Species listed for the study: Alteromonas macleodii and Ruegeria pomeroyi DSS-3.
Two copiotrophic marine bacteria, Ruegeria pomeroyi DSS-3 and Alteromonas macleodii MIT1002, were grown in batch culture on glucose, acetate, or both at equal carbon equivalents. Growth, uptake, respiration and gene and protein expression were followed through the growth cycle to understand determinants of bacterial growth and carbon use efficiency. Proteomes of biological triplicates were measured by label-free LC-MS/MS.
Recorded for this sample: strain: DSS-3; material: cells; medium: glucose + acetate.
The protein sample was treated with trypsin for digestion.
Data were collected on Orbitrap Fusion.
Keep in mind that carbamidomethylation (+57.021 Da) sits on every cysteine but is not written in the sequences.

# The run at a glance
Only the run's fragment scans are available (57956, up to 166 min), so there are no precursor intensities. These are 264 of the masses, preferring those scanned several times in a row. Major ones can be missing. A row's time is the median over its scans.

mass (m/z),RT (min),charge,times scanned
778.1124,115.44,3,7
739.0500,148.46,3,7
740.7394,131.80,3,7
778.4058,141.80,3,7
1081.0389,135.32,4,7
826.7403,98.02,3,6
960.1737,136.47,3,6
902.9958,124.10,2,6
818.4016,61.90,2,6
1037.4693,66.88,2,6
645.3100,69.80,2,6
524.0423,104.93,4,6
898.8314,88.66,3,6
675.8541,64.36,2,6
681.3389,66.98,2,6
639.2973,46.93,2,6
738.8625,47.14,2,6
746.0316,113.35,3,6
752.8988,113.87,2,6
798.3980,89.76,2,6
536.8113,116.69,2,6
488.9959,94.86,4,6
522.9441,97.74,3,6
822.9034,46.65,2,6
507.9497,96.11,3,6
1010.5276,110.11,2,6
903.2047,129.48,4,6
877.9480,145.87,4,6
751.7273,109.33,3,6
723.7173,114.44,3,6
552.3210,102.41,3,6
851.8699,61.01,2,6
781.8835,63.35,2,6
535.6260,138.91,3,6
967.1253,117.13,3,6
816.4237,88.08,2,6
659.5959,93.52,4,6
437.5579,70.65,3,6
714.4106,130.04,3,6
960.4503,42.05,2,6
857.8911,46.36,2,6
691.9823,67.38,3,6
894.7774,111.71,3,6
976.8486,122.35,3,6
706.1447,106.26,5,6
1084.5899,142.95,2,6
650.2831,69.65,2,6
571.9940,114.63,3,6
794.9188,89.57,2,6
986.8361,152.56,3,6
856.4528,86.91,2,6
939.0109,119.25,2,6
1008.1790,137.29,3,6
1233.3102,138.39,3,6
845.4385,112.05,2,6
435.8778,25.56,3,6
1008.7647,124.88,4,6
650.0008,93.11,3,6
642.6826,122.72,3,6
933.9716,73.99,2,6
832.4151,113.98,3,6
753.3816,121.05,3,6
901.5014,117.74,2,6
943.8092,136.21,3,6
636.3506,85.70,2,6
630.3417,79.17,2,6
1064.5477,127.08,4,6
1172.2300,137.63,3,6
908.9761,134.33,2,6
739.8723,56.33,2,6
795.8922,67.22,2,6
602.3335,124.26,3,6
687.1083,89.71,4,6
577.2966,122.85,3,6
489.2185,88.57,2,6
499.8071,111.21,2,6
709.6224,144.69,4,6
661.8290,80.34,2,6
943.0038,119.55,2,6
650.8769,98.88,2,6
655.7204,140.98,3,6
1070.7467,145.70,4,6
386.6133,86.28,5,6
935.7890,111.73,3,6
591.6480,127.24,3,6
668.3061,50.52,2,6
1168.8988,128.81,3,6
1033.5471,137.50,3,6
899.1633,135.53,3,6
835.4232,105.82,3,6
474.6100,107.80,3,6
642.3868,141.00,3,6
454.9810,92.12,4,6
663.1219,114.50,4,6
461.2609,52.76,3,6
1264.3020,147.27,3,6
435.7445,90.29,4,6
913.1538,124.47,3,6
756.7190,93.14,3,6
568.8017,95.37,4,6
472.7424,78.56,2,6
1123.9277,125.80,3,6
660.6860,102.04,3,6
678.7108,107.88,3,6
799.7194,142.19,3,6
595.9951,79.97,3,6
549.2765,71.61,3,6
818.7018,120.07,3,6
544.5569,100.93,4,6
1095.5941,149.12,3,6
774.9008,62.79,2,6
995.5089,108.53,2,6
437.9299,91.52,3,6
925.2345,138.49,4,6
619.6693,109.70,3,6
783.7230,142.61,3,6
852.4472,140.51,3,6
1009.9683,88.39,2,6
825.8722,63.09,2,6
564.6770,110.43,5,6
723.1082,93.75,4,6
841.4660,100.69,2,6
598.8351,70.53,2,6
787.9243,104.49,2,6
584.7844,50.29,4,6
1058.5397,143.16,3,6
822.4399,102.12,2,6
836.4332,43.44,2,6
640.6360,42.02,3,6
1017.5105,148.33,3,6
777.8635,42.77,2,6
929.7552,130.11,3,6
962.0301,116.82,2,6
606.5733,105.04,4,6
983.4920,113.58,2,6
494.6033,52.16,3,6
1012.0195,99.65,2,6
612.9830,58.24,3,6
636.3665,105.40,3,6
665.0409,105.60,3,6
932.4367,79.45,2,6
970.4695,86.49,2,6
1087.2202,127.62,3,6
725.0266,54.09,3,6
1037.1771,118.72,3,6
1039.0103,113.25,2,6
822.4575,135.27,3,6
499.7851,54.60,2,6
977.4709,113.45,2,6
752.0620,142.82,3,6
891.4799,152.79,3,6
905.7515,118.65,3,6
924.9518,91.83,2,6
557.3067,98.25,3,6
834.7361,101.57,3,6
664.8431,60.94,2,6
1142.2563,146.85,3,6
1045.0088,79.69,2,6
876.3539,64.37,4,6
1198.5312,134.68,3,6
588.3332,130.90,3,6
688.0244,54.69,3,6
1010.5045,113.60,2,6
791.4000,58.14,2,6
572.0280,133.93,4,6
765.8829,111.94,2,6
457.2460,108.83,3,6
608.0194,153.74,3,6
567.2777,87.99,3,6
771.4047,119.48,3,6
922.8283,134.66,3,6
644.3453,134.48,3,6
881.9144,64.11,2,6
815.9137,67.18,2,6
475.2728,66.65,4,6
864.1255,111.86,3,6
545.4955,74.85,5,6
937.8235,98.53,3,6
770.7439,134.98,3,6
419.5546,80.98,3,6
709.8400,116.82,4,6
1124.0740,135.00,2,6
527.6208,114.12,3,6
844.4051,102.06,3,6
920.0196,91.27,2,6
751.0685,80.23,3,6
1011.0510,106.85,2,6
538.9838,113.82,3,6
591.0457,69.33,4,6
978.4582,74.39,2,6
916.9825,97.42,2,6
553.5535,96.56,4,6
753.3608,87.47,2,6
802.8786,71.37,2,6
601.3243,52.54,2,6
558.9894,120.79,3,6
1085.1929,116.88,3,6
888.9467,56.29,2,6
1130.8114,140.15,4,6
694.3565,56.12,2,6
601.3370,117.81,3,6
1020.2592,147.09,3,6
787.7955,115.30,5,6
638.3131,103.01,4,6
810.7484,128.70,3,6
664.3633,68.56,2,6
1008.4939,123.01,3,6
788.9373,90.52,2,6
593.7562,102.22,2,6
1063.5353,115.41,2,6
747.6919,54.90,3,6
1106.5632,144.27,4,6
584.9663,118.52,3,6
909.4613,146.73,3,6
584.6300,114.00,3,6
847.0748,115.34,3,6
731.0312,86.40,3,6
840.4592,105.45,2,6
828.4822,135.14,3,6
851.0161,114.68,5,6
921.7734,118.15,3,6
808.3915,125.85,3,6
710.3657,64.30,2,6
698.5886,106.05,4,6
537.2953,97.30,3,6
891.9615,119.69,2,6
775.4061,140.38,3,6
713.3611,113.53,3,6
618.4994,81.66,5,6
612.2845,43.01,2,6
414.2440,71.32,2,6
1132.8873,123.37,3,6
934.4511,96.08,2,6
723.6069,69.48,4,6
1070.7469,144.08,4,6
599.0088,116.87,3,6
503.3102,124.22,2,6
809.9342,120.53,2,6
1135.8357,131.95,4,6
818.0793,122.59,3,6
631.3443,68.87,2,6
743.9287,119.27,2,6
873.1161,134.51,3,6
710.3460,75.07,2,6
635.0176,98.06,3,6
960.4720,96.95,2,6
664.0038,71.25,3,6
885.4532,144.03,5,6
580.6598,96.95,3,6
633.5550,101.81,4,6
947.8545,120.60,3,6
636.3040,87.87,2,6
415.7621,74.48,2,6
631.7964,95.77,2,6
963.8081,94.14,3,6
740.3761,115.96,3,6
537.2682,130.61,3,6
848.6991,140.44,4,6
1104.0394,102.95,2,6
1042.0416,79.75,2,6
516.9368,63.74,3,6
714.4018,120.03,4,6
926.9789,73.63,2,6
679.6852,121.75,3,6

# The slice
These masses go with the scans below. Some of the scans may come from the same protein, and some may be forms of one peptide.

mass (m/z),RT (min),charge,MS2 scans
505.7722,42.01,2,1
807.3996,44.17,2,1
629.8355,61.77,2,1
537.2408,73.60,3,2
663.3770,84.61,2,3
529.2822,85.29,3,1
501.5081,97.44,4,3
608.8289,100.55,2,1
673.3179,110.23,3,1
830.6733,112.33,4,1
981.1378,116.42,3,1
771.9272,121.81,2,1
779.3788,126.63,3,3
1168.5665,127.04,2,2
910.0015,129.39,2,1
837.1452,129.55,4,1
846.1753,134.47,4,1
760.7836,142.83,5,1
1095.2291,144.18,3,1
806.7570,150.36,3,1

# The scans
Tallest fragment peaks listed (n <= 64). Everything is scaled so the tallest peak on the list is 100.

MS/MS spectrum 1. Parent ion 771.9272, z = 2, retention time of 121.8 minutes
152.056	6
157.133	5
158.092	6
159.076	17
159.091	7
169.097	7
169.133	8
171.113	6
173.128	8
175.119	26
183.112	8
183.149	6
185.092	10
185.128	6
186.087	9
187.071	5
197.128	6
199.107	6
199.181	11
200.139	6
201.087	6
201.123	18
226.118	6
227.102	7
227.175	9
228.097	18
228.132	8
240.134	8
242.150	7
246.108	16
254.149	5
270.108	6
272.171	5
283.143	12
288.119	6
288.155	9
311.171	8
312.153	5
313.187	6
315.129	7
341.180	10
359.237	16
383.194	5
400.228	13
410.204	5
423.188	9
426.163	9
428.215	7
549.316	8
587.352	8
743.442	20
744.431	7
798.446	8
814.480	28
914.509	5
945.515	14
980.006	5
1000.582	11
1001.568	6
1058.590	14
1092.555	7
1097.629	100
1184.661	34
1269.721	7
Plausible peptides: {"SASLSPSVAGVLDALR": "99%"}
Source protein: Transcriptional regulator, LysR family (SPO2879, Q5LPG9)
Peaks accounted for: 157.133 [internal-AL-CO]; 158.092 [y1-NH3]; 159.076 [b2]; 171.113 [internal-VA]; 173.128 [internal-SL-CO]; 175.119 [y1]; 183.112 [internal-SL-H2O]; 185.092 [internal-SP]; 185.128 [internal-AL]; 187.071 [internal-DA]; 201.123 [internal-SL]; 228.097 [b3-H2O]; 228.132 [internal-VAG]; 246.108 [b3]; 288.155 [internal-SLS]; 341.180 [b4-H2O]; 359.237 [y3]; 428.215 [b5-H2O]; 549.316 [y11²⁺]; 587.352 [y5]; 743.442 [y7]; 814.480 [y8]; 1000.582 [y10]; 1097.629 [y11]; 1184.661 [y12]

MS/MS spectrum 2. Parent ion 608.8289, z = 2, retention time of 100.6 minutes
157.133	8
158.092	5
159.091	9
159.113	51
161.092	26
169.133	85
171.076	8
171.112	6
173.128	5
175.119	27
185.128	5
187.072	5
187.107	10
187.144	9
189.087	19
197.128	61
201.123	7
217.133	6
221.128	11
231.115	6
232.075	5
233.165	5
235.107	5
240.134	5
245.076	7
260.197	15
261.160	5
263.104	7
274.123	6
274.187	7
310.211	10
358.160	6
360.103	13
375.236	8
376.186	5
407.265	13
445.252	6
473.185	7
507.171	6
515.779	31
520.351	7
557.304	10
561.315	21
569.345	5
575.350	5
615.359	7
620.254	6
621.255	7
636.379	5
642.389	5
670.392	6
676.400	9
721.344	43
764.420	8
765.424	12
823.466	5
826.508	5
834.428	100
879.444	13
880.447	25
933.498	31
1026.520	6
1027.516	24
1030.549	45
Plausible peptides: {"SVPVLCWTVR": "99%"}
Source protein: Glycerophosphoryl diester phosphodiesterase, putative (SPO3731, Q5LM33)
Peaks accounted for: 158.092 [y1-NH3]; 159.091 [imm W]; 159.113 [a2]; 169.133 [internal-VP-CO]; 173.128 [internal-TV-CO]; 175.119 [y1]; 187.107 [b2]; 197.128 [internal-VP]; 201.123 [internal-TV]; 274.123 [internal-LC]; 274.187 [y2]; 310.211 [internal-PVL]; 375.236 [y3]; 515.779 [y8²⁺]; 561.315 [y4]; 721.344 [y5]; 834.428 [y6]; 933.498 [y7]; 1030.549 [y8]
Another precursor seems to contribute: STFDEDLFLK [z=2] - 189.087 [b2]; 260.197 [y2]; 407.265 [y3]; 520.351 [y4]; 764.420 [y6]; 879.444 [y7]; 1026.520 [y8]

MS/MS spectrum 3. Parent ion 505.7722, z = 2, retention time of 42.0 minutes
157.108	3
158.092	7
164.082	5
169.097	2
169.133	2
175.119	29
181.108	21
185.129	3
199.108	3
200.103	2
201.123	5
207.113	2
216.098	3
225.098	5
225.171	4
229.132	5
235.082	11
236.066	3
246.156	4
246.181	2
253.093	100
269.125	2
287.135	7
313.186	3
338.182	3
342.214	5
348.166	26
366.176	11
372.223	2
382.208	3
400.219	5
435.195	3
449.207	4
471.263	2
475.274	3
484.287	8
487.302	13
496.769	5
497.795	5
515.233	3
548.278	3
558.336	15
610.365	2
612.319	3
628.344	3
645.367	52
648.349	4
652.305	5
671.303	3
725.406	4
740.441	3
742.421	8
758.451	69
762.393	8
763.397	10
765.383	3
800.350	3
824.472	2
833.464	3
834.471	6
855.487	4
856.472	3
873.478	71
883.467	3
Plausible peptides: {"HDISAGALAR": "99%"}
Source protein: Transcriptional regulator, LysR family (SPO2879, Q5LPG9)
Peaks accounted for: 157.108 [y1-H2O]; 158.092 [y1-NH3]; 175.119 [y1]; 185.129 [internal-AL]; 200.103 [internal-AGA]; 201.123 [internal-IS]; 216.098 [internal-SAG]; 225.098 [a2]; 229.132 [y2-NH3]; 235.082 [b2-H2O]; 246.156 [y2]; 253.093 [b2]; 287.135 [internal-SAGA]; 313.186 [internal-AGAL]; 338.182 [a3]; 342.214 [y3-NH3]; 348.166 [b3-H2O]; 366.176 [b3]; 435.195 [b4-H2O]; 487.302 [y5]; 496.769 [precursor-H2O²⁺]; 558.336 [y6]; 628.344 [y7-NH3]; 645.367 [y7]; 652.305 [b7]; 740.441 [y8-H2O]; 758.451 [y8]; 765.383 [b8]; 873.478 [y9]

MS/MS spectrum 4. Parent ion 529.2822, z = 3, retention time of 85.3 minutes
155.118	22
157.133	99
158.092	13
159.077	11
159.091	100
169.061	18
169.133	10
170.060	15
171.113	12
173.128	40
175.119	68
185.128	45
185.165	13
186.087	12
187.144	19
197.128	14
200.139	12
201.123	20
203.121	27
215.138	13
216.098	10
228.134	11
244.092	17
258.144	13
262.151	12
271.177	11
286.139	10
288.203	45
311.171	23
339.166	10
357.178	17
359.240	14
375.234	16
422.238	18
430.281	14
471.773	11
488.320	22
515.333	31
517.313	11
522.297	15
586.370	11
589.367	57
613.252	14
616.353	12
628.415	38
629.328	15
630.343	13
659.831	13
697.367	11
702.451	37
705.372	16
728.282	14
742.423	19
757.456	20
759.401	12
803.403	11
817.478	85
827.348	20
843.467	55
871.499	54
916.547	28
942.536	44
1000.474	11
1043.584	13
Plausible peptides: {"EGGLWTVTLNRPDK": "99%"}
Source protein: Enoyl-CoA hydratase/isomerase family protein (SPO3439, Q5LMX3)
Peaks accounted for: 159.077 [a2]; 159.091 [imm W]; 169.061 [b2-H2O]; 216.098 [a3]; 228.134 [internal-GGL]; 244.092 [b3]; 339.166 [b4-H2O]; 357.178 [b4]; 422.238 [y7²⁺]; 471.773 [y8²⁺]; 522.297 [y9²⁺]; 742.423 [y6]; 843.467 [y7]; 942.536 [y8]; 1043.584 [y9]
Another precursor seems to contribute: LANELNILR [z=2] - 175.119 [y1]; 185.128 [b2]; 288.203 [y2]; 515.333 [y4]; 628.415 [y5]; 757.456 [y6]; 871.499 [y7]

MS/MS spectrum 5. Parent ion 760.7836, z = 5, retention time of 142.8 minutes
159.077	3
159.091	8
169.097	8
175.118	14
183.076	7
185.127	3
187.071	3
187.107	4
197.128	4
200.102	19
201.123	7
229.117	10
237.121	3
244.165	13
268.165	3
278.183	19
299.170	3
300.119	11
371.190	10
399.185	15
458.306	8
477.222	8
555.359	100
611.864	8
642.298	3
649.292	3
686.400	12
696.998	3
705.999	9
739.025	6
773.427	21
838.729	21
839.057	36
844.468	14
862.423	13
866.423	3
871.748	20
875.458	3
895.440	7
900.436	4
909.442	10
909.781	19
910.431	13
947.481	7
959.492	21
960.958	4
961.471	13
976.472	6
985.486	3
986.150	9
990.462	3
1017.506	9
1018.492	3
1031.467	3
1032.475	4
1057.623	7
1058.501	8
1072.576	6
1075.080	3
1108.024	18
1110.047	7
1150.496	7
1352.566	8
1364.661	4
Plausible peptides: no confident match
Seems to contain ions of: ADRPAMYMVDSDKGITNLHVPSDVIIDASMPAVIR [z=5] - 175.118 [y1]; 187.071 [b2]; 458.306 [y4]; 555.359 [y5]; 686.400 [y6]; 844.468 [y8]; 959.492 [y9]; 1072.576 [y10]; 1150.496 [b10]; 1352.566 [b12]

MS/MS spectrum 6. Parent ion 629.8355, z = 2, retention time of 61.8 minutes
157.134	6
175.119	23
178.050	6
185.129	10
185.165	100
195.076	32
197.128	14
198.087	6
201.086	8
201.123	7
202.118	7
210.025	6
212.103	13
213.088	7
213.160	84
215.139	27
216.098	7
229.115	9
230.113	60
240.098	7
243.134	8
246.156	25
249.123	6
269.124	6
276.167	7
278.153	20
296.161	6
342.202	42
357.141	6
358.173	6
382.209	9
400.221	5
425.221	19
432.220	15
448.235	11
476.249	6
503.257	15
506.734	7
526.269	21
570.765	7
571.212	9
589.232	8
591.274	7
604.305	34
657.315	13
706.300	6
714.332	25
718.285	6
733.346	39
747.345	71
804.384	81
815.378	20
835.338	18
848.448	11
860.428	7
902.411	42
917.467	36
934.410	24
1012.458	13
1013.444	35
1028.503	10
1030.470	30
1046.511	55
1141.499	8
Plausible peptides: {"LVEIAETAGEAR": "99%"}
Source protein: Enoyl-CoA hydratase/isomerase family protein (SPO3439, Q5LMX3)
Peaks accounted for: 157.134 [internal-IA-CO]; 175.119 [y1]; 185.129 [internal-IA]; 185.165 [a2]; 201.086 [internal-AE]; 212.103 [internal-TAG-H2O]; 213.160 [b2]; 215.139 [internal-EI-CO]; 230.113 [internal-TAG]; 243.134 [internal-EI]; 246.156 [y2]; 342.202 [b3]; 358.173 [y3-NH3]; 432.220 [y4]; 503.257 [y5]; 604.305 [y6]; 733.346 [y7]; 804.384 [y8]; 917.467 [y9]; 1028.503 [y10-H2O]; 1046.511 [y10]
Another precursor seems to contribute: VLIVEDDAETR [z=2] - 276.167 [y2]; 476.249 [y4]; 591.274 [y5]; 706.300 [y6]; 835.338 [y7]; 934.410 [y8]

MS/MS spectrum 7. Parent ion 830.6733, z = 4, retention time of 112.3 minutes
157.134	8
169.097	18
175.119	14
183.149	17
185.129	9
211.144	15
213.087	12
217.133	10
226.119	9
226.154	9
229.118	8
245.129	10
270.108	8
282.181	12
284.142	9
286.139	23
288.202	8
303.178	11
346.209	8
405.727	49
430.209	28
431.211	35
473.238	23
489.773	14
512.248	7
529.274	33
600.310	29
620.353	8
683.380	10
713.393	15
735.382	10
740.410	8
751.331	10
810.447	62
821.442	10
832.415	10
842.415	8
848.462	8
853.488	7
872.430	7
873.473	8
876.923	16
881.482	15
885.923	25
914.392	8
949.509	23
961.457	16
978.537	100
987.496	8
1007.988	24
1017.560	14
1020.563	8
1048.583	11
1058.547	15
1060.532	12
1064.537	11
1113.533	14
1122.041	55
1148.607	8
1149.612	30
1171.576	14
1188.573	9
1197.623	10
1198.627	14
Plausible peptides: {"DGLVNHDYVADRLNTSPFIDVPAPLAPEQR": "99%"}
Source protein: Aminotransferase, DegT/DnrJ/EryC1/StrS family (SPO1295, Q5LTW5)
Peaks accounted for: 157.134 [internal-LA-CO]; 169.097 [internal-PA]; 175.119 [y1]; 183.149 [internal-PL-CO]; 185.129 [internal-LA]; 211.144 [internal-PL]; 217.133 [internal-PF-CO]; 229.118 [internal-ID]; 245.129 [internal-PF]; 282.181 [internal-APL]; 286.139 [b3]; 303.178 [y2]; 405.727 [y7²⁺]; 473.238 [internal-PFID]; 489.773 [y9²⁺]; 512.248 [y4-NH3]; 529.274 [y4]; 600.310 [y5]; 713.393 [y6]; 751.331 [b7]; 810.447 [y7]; 842.415 [b15²⁺]; 876.923 [b16-H2O²⁺]; 881.482 [y8]; 885.923 [b16²⁺]; 914.392 [b8]; 978.537 [y9]; 1007.988 [b18²⁺]; 1113.533 [b20-NH3²⁺]; 1122.041 [b20²⁺]; 1171.576 [b21²⁺]

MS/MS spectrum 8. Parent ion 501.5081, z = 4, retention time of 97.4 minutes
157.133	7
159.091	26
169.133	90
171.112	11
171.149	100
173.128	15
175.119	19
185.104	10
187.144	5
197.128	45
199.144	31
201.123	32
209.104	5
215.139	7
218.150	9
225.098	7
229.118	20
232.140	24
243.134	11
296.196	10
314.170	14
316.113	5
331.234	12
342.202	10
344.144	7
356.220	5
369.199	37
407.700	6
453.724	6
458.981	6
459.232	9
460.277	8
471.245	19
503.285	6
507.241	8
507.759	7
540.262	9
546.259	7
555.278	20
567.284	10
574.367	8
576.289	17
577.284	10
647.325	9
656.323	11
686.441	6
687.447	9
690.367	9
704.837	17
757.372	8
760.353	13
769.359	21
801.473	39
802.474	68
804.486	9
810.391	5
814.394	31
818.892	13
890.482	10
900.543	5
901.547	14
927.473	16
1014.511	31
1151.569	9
Plausible peptides: {"GIPVVEDAAHSLGTTWHGR": "99%"}
Source protein: Aminotransferase, DegT/DnrJ/EryC1/StrS family (SPO1295, Q5LTW5)
Peaks accounted for: 159.091 [imm W]; 171.112 [b2]; 175.119 [y1]; 185.104 [y3²⁺]; 232.140 [y2]; 296.196 [internal-PVV]; 316.113 [internal-EDA]; 344.144 [internal-VED]; 369.199 [y3]; 407.700 [y7²⁺]; 458.981 [y17⁴⁺]; 459.232 [y17⁴⁺ isotope]; 507.759 [y9²⁺]; 540.262 [internal-PVVED]; 546.259 [y15³⁺]; 555.278 [y4]; 567.284 [y10-H2O²⁺]; 576.289 [y10²⁺]; 647.325 [y12²⁺]; 656.323 [y5]; 704.837 [y13²⁺]; 757.372 [y6]; 760.353 [y14-H2O²⁺]; 769.359 [y14²⁺]; 814.394 [y7]; 818.892 [y15²⁺]; 927.473 [y8]; 1014.511 [y9]; 1151.569 [y10]

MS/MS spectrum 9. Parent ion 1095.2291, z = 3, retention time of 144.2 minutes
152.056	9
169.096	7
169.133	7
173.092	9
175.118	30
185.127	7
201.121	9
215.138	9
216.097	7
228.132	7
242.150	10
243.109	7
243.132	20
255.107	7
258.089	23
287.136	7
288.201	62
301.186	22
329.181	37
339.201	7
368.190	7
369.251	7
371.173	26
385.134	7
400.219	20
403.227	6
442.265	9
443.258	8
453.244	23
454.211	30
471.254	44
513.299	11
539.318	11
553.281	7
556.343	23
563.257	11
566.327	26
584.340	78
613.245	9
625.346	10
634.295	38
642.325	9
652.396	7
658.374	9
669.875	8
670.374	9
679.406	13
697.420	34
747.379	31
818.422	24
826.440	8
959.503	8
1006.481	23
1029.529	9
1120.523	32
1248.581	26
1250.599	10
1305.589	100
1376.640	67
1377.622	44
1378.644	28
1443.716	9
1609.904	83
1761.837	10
Plausible peptides: {"LSGAIAALPCLTVAALNGTLAGGANGMALACDLR": "90%"}
Source protein: Enoyl-CoA hydratase/isomerase family protein (SPO3439, Q5LMX3)
Peaks accounted for: 175.118 [y1]; 185.127 [internal-AI]; 201.121 [b2]; 215.138 [internal-LT]; 216.097 [internal-SGA]; 228.132 [internal-LN]; 242.150 [internal-GAI]; 243.109 [internal-GAN]; 258.089 [internal-PC]; 288.201 [y2]; 301.186 [a4]; 329.181 [b4]; 369.251 [internal-IAAL]; 371.173 [internal-LPC]; 403.227 [y3]; 442.265 [b5]; 513.299 [b6]; 556.343 [a7]; 563.257 [y4]; 566.327 [b7-H2O]; 584.340 [b7]; 634.295 [y5]; 642.325 [internal-PCLTVA]; 679.406 [b8-H2O]; 697.420 [b8]; 747.379 [y6]; 818.422 [y7]; 1006.481 [y9]; 1120.523 [y10]; 1248.581 [y12]; 1305.589 [y13]; 1376.640 [y14]; 1761.837 [y18]

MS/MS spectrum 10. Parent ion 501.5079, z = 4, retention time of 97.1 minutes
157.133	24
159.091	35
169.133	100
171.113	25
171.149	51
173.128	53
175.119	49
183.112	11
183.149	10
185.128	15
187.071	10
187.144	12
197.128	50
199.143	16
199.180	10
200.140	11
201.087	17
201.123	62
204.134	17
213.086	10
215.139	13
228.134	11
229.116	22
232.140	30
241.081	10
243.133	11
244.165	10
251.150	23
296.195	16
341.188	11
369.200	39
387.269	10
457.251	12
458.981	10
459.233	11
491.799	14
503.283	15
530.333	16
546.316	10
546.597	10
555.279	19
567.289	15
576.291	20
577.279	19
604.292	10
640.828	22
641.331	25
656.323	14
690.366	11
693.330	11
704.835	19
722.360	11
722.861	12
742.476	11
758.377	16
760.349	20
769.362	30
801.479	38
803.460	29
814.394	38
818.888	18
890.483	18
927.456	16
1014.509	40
Same precursor as scan 8 and at about the same time. Recurring here: scan 8's y5, y7, y9, y10²⁺, y13²⁺, y14²⁺, y15²⁺ and y17⁴⁺.
Plausible peptides: {"GIPVVEDAAHSLGTTWHGR": "99%"}
Source protein: Aminotransferase, DegT/DnrJ/EryC1/StrS family (SPO1295, Q5LTW5)
Peaks accounted for: 159.091 [imm W]; 171.113 [b2]; 175.119 [y1]; 232.140 [y2]; 296.195 [internal-PVV]; 369.200 [y3]; 458.981 [y17⁴⁺]; 459.233 [y17⁴⁺ isotope]; 555.279 [y4]; 567.289 [y10-H2O²⁺]; 576.291 [y10²⁺]; 656.323 [y5]; 704.835 [y13²⁺]; 760.349 [y14-H2O²⁺]; 769.362 [y14²⁺]; 814.394 [y7]; 818.888 [y15²⁺]; 1014.509 [y9]

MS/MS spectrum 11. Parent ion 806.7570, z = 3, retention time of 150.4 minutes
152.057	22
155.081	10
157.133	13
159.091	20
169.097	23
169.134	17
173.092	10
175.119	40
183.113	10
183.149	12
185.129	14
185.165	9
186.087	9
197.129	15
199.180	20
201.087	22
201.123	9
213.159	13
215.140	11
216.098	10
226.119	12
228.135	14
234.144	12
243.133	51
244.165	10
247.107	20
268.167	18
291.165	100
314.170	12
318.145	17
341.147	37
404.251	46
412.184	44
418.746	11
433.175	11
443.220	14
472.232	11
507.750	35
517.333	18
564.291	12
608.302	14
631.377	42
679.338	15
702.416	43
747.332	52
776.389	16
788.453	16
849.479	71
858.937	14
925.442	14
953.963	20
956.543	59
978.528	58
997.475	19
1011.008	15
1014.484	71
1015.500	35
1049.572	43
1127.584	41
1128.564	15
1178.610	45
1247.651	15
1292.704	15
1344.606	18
Plausible peptides: {"YTAPQDAPVALLEAEFANLLGSK": "99%"}
Source protein: Aminotransferase, DegT/DnrJ/EryC1/StrS family (SPO1295, Q5LTW5)
Peaks accounted for: 155.081 [internal-TA-H2O]; 157.133 [internal-AL-CO]; 169.097 [internal-AP]; 169.134 [internal-PV-CO]; 173.092 [internal-TA]; 185.129 [internal-AL]; 186.087 [internal-AN]; 197.129 [internal-PV]; 201.087 [internal-EA]; 215.140 [internal-LE-CO]; 226.119 [internal-PQ]; 228.135 [internal-NL]; 234.144 [y2]; 243.133 [internal-LE]; 247.107 [b2-H2O]; 268.167 [internal-APV]; 291.165 [y3]; 314.170 [internal-LEA]; 318.145 [b3-H2O]; 341.147 [internal-PQD]; 404.251 [y4]; 412.184 [internal-APQD]; 517.333 [y5]; 608.302 [internal-PQDAPV]; 631.377 [y6]; 702.416 [y7]; 747.332 [b7]; 849.479 [y8]; 925.442 [b9-H2O]; 978.528 [y9]; 997.475 [b10-NH3]; 1014.484 [b10]; 1049.572 [y10]; 1127.584 [b11]; 1178.610 [y11]

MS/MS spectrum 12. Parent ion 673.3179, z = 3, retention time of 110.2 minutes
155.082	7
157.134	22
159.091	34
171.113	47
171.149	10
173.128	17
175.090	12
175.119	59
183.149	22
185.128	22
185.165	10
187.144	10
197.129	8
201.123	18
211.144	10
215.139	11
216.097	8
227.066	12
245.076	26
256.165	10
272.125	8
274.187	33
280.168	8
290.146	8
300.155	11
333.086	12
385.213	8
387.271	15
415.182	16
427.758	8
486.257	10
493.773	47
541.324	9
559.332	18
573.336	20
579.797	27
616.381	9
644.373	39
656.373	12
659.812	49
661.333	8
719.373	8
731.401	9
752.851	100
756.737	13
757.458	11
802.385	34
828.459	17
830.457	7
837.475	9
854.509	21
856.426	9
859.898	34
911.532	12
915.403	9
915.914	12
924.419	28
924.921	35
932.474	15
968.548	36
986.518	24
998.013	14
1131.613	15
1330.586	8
Plausible peptides: {"GLEDVWCGDIAQDLRDR": "99%"}
Source protein: Oxidoreductase, short chain dehydrogenase/reductase family (SPO1447, Q5LTG7)
Peaks accounted for: 159.091 [imm W]; 171.113 [b2]; 175.119 [y1]; 227.066 [internal-ED-H2O]; 245.076 [internal-ED]; 280.168 [y4²⁺]; 290.146 [y2]; 300.155 [b3]; 333.086 [internal-CGD]; 415.182 [b4]; 493.773 [y8²⁺]; 541.324 [y4-H2O]; 559.332 [y4]; 579.797 [y10²⁺]; 659.812 [y11²⁺]; 752.851 [y12²⁺]; 802.385 [y13²⁺]; 856.426 [y7-NH3]; 859.898 [y14²⁺]; 915.914 [y15-NH3²⁺]; 924.419 [y15²⁺]; 924.921 [y15²⁺ isotope]
Another precursor seems to contribute: ALAAEGSAAFYGGPIAADIVR [z=3] - 185.128 [b2]; 256.165 [b3]; 274.187 [y2]; 387.271 [y3]; 573.336 [y5]; 644.373 [y6]; 757.458 [y7]; 854.509 [y8]; 911.532 [y9]; 968.548 [y10]; 1131.613 [y11]

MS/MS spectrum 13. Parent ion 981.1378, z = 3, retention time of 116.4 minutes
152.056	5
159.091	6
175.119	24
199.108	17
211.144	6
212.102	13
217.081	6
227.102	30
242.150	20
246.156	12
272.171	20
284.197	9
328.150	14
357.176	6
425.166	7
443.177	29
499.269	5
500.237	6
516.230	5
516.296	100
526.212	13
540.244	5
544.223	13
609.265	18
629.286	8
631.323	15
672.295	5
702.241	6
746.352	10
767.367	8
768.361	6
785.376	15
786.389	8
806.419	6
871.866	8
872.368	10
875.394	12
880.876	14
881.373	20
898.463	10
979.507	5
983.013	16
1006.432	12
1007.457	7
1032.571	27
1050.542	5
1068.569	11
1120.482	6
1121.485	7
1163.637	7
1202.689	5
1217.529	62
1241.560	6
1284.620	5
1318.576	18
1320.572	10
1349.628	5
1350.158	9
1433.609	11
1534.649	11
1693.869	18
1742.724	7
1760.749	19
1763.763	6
Plausible peptides: {"LDQSGQGVLVALPETDTPNMEDDPLMR": "99%"}
Source protein: Oxidoreductase, short chain dehydrogenase/reductase family (SPO1447, Q5LTG7)
Peaks accounted for: 175.119 [y1]; 199.108 [internal-TP]; 211.144 [internal-LP]; 212.102 [internal-PN]; 217.081 [internal-TD]; 227.102 [internal-PE]; 284.197 [internal-LVA]; 328.150 [internal-PET]; 357.176 [b3]; 443.177 [internal-PETD]; 499.269 [y4-NH3]; 516.296 [y4]; 544.223 [internal-PETDT]; 609.265 [y10²⁺]; 629.286 [b6]; 631.323 [y5]; 702.241 [internal-PNMEDD]; 746.352 [y6]; 767.367 [b8-H2O]; 785.376 [b8]; 871.866 [y15-H2O²⁺]; 872.368 [y15-NH3²⁺]; 875.394 [y7]; 880.876 [y15²⁺]; 881.373 [y15²⁺ isotope]; 898.463 [b9]; 1006.432 [y8]; 1068.569 [b11]; 1120.482 [y9]; 1121.485 [y9 isotope]; 1163.637 [b12-H2O]; 1217.529 [y10]; 1318.576 [y11]; 1433.609 [y12]; 1534.649 [y13]; 1742.724 [y15-H2O]; 1760.749 [y15]

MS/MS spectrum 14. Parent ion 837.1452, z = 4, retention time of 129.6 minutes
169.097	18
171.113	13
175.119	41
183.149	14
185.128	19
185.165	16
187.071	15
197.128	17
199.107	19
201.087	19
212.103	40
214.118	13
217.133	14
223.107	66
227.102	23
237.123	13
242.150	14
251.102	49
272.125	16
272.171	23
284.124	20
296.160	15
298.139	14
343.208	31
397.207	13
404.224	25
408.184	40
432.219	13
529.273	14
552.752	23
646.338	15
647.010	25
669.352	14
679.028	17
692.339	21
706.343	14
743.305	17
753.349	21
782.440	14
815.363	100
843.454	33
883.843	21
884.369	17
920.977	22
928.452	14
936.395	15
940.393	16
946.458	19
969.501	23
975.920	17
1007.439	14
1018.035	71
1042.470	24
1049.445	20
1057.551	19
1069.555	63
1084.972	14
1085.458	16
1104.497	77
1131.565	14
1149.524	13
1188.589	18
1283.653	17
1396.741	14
Plausible peptides: no peptide assigned

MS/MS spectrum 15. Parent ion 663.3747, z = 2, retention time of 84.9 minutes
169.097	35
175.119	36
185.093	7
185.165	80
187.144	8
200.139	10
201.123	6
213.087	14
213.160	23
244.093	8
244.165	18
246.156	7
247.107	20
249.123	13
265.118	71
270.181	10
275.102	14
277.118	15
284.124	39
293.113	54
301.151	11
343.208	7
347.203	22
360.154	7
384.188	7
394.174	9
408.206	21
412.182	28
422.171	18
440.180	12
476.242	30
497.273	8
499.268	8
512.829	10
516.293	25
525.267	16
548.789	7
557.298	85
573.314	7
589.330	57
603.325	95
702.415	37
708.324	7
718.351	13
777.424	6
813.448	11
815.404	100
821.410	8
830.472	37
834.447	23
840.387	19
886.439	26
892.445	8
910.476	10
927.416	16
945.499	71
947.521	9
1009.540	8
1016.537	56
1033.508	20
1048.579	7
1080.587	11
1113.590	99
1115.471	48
Plausible peptides: {"IVPADQLLETAR": "99%"}
Source protein: Enoyl-CoA hydratase/isomerase family protein (SPO3439, Q5LMX3)
Peaks accounted for: 169.097 [internal-PA]; 175.119 [y1]; 185.165 [a2]; 213.160 [b2]; 244.093 [internal-DQ]; 246.156 [y2]; 284.124 [internal-PAD]; 347.203 [y3]; 412.182 [internal-PADQ]; 476.242 [y4]; 525.267 [internal-PADQL]; 548.789 [y10-NH3²⁺]; 557.298 [y10²⁺]; 589.330 [y5]; 702.415 [y6]; 813.448 [y7-NH3]; 830.472 [y7]; 945.499 [y8]; 1016.537 [y9]; 1080.587 [b10]; 1113.590 [y10]

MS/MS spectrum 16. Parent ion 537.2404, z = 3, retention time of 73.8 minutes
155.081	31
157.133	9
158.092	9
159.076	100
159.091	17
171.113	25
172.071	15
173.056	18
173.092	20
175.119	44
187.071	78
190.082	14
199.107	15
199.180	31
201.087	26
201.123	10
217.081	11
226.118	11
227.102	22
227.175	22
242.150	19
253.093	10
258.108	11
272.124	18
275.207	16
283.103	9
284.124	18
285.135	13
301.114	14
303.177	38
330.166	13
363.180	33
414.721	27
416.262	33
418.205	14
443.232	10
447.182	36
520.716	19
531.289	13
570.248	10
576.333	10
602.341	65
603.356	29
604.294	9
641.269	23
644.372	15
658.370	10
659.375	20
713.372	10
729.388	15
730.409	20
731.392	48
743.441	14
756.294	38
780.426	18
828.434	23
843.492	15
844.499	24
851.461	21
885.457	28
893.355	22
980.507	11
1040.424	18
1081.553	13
Plausible peptides: {"DGQAVVFHDYDMGR": "99%"}
Source protein: Glycerophosphoryl diester phosphodiesterase, putative (SPO3731, Q5LM33)
Peaks accounted for: 158.092 [y1-NH3]; 173.056 [b2]; 175.119 [y1]; 283.103 [b3-H2O]; 301.114 [b3]; 363.180 [y3]; 447.182 [y7²⁺]; 520.716 [y8²⁺]; 570.248 [y9²⁺]; 641.269 [y5]; 756.294 [y6]; 893.355 [y7]; 1040.424 [y8]
Another precursor seems to contribute: DAAEAATEAGFSVDKK [z=3] - 187.071 [b2]; 258.108 [b3]; 275.207 [y2]; 576.333 [y5]; 780.426 [y7]; 851.461 [y8]; 980.507 [y9]; 1081.553 [y10]

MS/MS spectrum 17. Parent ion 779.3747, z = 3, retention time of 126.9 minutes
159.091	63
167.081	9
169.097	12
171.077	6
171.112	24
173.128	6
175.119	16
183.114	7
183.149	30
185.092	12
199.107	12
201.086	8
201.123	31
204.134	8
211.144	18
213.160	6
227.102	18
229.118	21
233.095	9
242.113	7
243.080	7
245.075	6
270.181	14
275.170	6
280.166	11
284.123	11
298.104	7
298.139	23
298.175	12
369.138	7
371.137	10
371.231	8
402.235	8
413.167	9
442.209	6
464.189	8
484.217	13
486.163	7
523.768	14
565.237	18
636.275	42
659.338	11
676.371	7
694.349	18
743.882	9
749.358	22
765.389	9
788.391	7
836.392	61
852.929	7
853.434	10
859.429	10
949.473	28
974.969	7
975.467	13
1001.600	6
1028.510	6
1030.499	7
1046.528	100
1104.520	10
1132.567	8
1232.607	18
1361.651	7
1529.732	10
Plausible peptides: {"GLVTSAYDPAEWPLSLATCER": "90%"}
Source protein: Glycerophosphoryl diester phosphodiesterase, putative (SPO3731, Q5LM33)
Peaks accounted for: 159.091 [imm W]; 169.097 [internal-PA]; 171.112 [b2]; 173.128 [internal-VT-CO]; 175.119 [y1]; 183.114 [internal-VT-H2O]; 183.149 [internal-PL-CO]; 201.086 [internal-AE]; 201.123 [internal-VT]; 211.144 [internal-PL]; 213.160 [internal-LV]; 270.181 [b3]; 280.166 [internal-PLS-H2O]; 284.123 [internal-DPA]; 298.139 [internal-PAE]; 298.175 [internal-PLS]; 371.231 [b4]; 413.167 [internal-DPAE]; 464.189 [y3]; 484.217 [internal-PAEW]; 523.768 [y9²⁺]; 565.237 [y4]; 636.275 [y5]; 749.358 [y6]; 836.392 [y7]; 949.473 [y8]; 975.467 [b10]; 1028.510 [y9-H2O]; 1046.528 [y9]; 1104.520 [b11]; 1232.607 [y10]; 1361.651 [y11]; 1529.732 [y13]

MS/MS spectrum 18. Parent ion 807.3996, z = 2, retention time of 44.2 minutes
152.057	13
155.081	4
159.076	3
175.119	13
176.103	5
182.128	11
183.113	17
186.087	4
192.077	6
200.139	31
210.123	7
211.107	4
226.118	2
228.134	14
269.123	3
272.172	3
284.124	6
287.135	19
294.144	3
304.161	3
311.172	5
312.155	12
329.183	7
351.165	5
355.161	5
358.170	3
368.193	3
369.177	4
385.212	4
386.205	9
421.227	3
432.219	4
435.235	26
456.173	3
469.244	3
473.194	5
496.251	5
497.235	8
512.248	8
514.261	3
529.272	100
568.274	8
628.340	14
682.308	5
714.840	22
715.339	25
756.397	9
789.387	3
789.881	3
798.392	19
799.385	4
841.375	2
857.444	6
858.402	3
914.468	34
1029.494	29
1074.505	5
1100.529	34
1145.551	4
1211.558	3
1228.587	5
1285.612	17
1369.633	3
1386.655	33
Plausible peptides: {"QVTGQADGTQVPGAER": "99%"}
Source protein: Thiolase C-terminal domain-containing protein (SPO1448, Q5LTG6)
Peaks accounted for: 155.081 [internal-PG]; 159.076 [internal-TG]; 175.119 [y1]; 186.087 [internal-GQ]; 200.139 [a2]; 210.123 [b2-H2O]; 211.107 [b2-NH3]; 226.118 [internal-PGA]; 228.134 [b2]; 287.135 [y2-NH3]; 304.161 [y2]; 311.172 [b3-H2O]; 312.155 [b3-NH3]; 329.183 [b3]; 355.161 [internal-PGAE]; 358.170 [y3-NH3]; 368.193 [b4-H2O]; 369.177 [b4-NH3]; 386.205 [b4]; 432.219 [y4]; 496.251 [b5-H2O]; 497.235 [b5-NH3]; 512.248 [y5-NH3]; 514.261 [b5]; 529.272 [y5]; 568.274 [b6-NH3]; 628.340 [y6]; 682.308 [b7-H2O]; 756.397 [y7]; 798.392 [precursor-H2O²⁺]; 841.375 [b9-NH3]; 857.444 [y8]; 858.402 [b9]; 914.468 [y9]; 1029.494 [y10]; 1100.529 [y11]; 1211.558 [y12-NH3]; 1228.587 [y12]; 1285.612 [y13]; 1369.633 [y14-NH3]; 1386.655 [y14]

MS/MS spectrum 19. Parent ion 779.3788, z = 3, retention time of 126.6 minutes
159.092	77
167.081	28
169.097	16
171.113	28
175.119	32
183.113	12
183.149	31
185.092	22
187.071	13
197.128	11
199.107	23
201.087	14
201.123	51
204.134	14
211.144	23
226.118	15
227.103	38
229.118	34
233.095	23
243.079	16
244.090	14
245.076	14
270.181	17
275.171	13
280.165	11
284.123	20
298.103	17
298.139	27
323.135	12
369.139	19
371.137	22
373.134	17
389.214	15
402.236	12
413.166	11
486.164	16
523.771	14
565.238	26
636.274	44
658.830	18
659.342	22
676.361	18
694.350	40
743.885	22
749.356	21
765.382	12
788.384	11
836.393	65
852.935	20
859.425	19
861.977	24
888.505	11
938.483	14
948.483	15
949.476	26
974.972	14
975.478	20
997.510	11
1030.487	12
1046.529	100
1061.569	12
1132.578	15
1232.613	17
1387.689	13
Same precursor as scan 17 and at about the same time. Shared peaks include scan 17's y4, y5, y6, y7, y8, y9, y9²⁺ and y10.
Plausible peptides: {"GLVTSAYDPAEWPLSLATCER": "99%"}
Source protein: Glycerophosphoryl diester phosphodiesterase, putative (SPO3731, Q5LM33)
Peaks accounted for: 159.092 [imm W]; 171.113 [b2]; 175.119 [y1]; 270.181 [b3]; 284.123 [internal-DPA]; 298.139 [internal-PAE]; 413.166 [internal-DPAE]; 523.771 [y9²⁺]; 565.238 [y4]; 636.274 [y5]; 749.356 [y6]; 836.393 [y7]; 949.476 [y8]; 975.478 [b10]; 1046.529 [y9]; 1232.613 [y10]
Another precursor seems to contribute: EMQDEFAVASQNKAEAAQNAGK [z=3] - 204.134 [y2]; 275.171 [y3]; 389.214 [y4]; 659.342 [y7]; 788.384 [y8]; 859.425 [y9]; 1387.689 [y14]

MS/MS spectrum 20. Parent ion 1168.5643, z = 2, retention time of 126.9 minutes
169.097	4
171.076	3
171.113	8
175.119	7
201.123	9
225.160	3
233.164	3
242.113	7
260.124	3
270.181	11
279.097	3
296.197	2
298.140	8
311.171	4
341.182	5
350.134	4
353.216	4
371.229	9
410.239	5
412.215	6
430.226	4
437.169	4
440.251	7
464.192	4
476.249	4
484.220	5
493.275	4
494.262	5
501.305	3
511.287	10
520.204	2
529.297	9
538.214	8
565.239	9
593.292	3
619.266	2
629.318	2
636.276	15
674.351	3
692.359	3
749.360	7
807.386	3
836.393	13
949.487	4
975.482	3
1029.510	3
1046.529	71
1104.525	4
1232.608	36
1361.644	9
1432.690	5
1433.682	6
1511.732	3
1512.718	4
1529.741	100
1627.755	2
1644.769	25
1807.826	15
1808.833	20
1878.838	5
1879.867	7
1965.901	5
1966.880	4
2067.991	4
Same neutral mass as scan 19, at another charge and at about the same time. Recurring here: scan 19's b10, y1, y4, y5, y6, y7, y9 and y10.
Plausible peptides: {"GLVTSAYDPAEWPLSLATCER": "99%"}
Source protein: Glycerophosphoryl diester phosphodiesterase, putative (SPO3731, Q5LM33)
Peaks accounted for: 169.097 [internal-PA]; 171.113 [b2]; 175.119 [y1]; 201.123 [internal-VT]; 242.113 [internal-TSA-H2O]; 260.124 [internal-TSA]; 270.181 [b3]; 279.097 [internal-YD]; 298.140 [internal-PAE]; 350.134 [internal-AYD]; 353.216 [b4-H2O]; 371.229 [b4]; 437.169 [internal-SAYD]; 440.251 [b5-H2O]; 464.192 [y3]; 484.220 [internal-PAEW]; 501.305 [a6]; 511.287 [b6-H2O]; 529.297 [b6]; 565.239 [y4]; 636.276 [y5]; 674.351 [b7-H2O]; 692.359 [b7]; 749.360 [y6]; 807.386 [b8]; 836.393 [y7]; 975.482 [b10]; 1029.510 [y9-NH3]; 1046.529 [y9]; 1104.525 [b11]; 1232.608 [y10]; 1361.644 [y11]; 1432.690 [y12]; 1433.682 [y12 isotope]; 1511.732 [y13-H2O]; 1512.718 [y13-NH3]; 1529.741 [y13]; 1644.769 [y14]; 1807.826 [y15]; 1808.833 [y15 isotope]; 1965.901 [y17]

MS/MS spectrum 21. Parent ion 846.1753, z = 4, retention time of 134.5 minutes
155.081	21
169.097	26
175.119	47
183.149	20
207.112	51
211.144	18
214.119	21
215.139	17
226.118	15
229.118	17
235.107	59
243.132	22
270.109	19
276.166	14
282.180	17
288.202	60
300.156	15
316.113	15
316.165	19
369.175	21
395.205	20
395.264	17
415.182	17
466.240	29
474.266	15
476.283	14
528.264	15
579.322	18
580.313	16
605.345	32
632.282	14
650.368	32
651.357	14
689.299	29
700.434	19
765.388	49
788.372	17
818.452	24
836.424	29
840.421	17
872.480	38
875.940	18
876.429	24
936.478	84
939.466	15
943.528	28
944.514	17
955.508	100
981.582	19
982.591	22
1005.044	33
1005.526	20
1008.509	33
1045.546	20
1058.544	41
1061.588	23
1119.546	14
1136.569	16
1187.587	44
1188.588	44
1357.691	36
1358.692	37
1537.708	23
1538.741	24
Plausible peptides: {"APLLIELKDQDGGMGPDVGPLEQATADALAGYR": "90%"}
Source protein: Glycerophosphoryl diester phosphodiesterase, putative (SPO3731, Q5LM33)
Peaks accounted for: 169.097 [b2]; 175.119 [y1]; 270.109 [internal-GPD]; 282.180 [b3]; 300.156 [internal-DAL]; 369.175 [internal-GPDV]; 395.205 [y3]; 395.264 [b4]; 466.240 [y4]; 579.322 [y5]; 650.368 [y6]; 765.388 [y7]; 836.424 [y8]; 875.940 [b17²⁺]; 1008.509 [y10]; 1119.546 [y11-NH3]; 1136.569 [y11]

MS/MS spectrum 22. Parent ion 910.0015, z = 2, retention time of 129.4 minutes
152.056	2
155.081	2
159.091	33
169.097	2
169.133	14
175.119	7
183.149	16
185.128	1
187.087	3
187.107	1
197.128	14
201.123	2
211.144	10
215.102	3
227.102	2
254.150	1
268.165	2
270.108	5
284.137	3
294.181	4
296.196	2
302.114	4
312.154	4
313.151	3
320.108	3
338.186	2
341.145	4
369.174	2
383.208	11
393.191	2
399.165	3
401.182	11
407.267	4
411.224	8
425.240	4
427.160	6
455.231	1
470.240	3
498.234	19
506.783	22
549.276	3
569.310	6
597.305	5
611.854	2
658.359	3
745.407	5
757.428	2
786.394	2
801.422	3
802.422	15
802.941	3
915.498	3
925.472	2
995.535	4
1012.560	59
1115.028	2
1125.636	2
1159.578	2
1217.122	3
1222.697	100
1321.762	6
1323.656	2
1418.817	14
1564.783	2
Plausible peptides: {"VDWPVPIPIGPVGVSMR": "99%"}
Source protein: Transcriptional regulator, LysR family (SPO2879, Q5LPG9)
Peaks accounted for: 155.081 [internal-GP]; 159.091 [imm W]; 169.133 [internal-PV-CO]; 175.119 [y1]; 183.149 [internal-PI-CO]; 187.107 [a2]; 197.128 [internal-PV]; 211.144 [internal-PI]; 215.102 [b2]; 254.150 [internal-GPV]; 268.165 [internal-PIG]; 284.137 [internal-WP]; 294.181 [internal-PVP]; 302.114 [internal-DW]; 383.208 [internal-WPV]; 393.191 [y3]; 399.165 [internal-DWP]; 401.182 [b3]; 407.267 [internal-PVPI]; 470.240 [a4]; 498.234 [b4]; 506.783 [y10²⁺]; 549.276 [y5]; 569.310 [a5]; 597.305 [b5]; 611.854 [y12²⁺]; 745.407 [y7]; 802.422 [y8]; 915.498 [y9]; 995.535 [y10-NH3]; 1012.560 [y10]; 1125.636 [y11]; 1222.697 [y12]; 1321.762 [y13]; 1418.817 [y14]

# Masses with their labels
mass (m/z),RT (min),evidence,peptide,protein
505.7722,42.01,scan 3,HDISAGALAR,"Transcriptional regulator, LysR family (Q5LPG9)"
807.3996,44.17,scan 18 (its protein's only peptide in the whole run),QVTGQADGTQVPGAER,Thiolase C-terminal domain-containing protein (Q5LTG6) (rests on one peptide)
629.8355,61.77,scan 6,LVEIAETAGEAR,Enoyl-CoA hydratase/isomerase family protein (Q5LMX3)
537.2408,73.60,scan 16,DGQAVVFHDYDMGR,"Glycerophosphoryl diester phosphodiesterase, putative (Q5LM33)"
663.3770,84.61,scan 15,IVPADQLLETAR,Enoyl-CoA hydratase/isomerase family protein (Q5LMX3)
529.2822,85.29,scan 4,EGGLWTVTLNRPDK,Enoyl-CoA hydratase/isomerase family protein (Q5LMX3)
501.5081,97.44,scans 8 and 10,GIPVVEDAAHSLGTTWHGR,"Aminotransferase, DegT/DnrJ/EryC1/StrS family (Q5LTW5)"
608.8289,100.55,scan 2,SVPVLCWTVR,"Glycerophosphoryl diester phosphodiesterase, putative (Q5LM33)"
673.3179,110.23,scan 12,GLEDVWCGDIAQDLRDR,"Oxidoreductase, short chain dehydrogenase/reductase family (Q5LTG7)"
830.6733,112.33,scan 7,DGLVNHDYVADRLNTSPFIDVPAPLAPEQR,"Aminotransferase, DegT/DnrJ/EryC1/StrS family (Q5LTW5)"
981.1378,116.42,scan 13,LDQSGQGVLVALPETDTPNMEDDPLMR,"Oxidoreductase, short chain dehydrogenase/reductase family (Q5LTG7)"
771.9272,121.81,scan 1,SASLSPSVAGVLDALR,"Transcriptional regulator, LysR family (Q5LPG9)"
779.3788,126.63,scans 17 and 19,GLVTSAYDPAEWPLSLATCER,"Glycerophosphoryl diester phosphodiesterase, putative (Q5LM33)"
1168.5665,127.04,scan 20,GLVTSAYDPAEWPLSLATCER,"Glycerophosphoryl diester phosphodiesterase, putative (Q5LM33)"
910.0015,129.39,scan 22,VDWPVPIPIGPVGVSMR,"Transcriptional regulator, LysR family (Q5LPG9)"
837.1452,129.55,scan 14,unlabelled,-
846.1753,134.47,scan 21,APLLIELKDQDGGMGPDVGPLEQATADALAGYR,"Glycerophosphoryl diester phosphodiesterase, putative (Q5LM33)"
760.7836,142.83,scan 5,unlabelled,-
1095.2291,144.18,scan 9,LSGAIAALPCLTVAALNGTLAGGANGMALACDLR,Enoyl-CoA hydratase/isomerase family protein (Q5LMX3)
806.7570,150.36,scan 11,YTAPQDAPVALLEAEFANLLGSK,"Aminotransferase, DegT/DnrJ/EryC1/StrS family (Q5LTW5)"

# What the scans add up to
- Scans 1, 3 and 22: 3 peptides of Transcriptional regulator, LysR family (SPO2879, Q5LPG9). These scans cover residues 254-280 and 282-297 of its 305 residues.
- Scans 2, 16, 17, 19, 20 and 21: 4 peptides of Glycerophosphoryl diester phosphodiesterase, putative (SPO3731, Q5LM33). These scans cover residues 53-66, 109-141, 167-187 and 221-230 of its 252 residues.
- Scans 4, 6, 9 and 15: 4 peptides of Enoyl-CoA hydratase/isomerase family protein (SPO3439, Q5LMX3). These scans cover residues 7-20, 32-43, 76-109 and 169-180 of its 202 residues.
- Scans 7, 8, 10 and 11: 3 peptides of Aminotransferase, DegT/DnrJ/EryC1/StrS family (SPO1295, Q5LTW5). These scans cover residues 59-81, 178-196 and 298-327 of its 430 residues.
- Scans 12 and 13: 2 peptides of Oxidoreductase, short chain dehydrogenase/reductase family (SPO1447, Q5LTG7). These scans cover residues 147-173 and 396-412 of its 431 residues.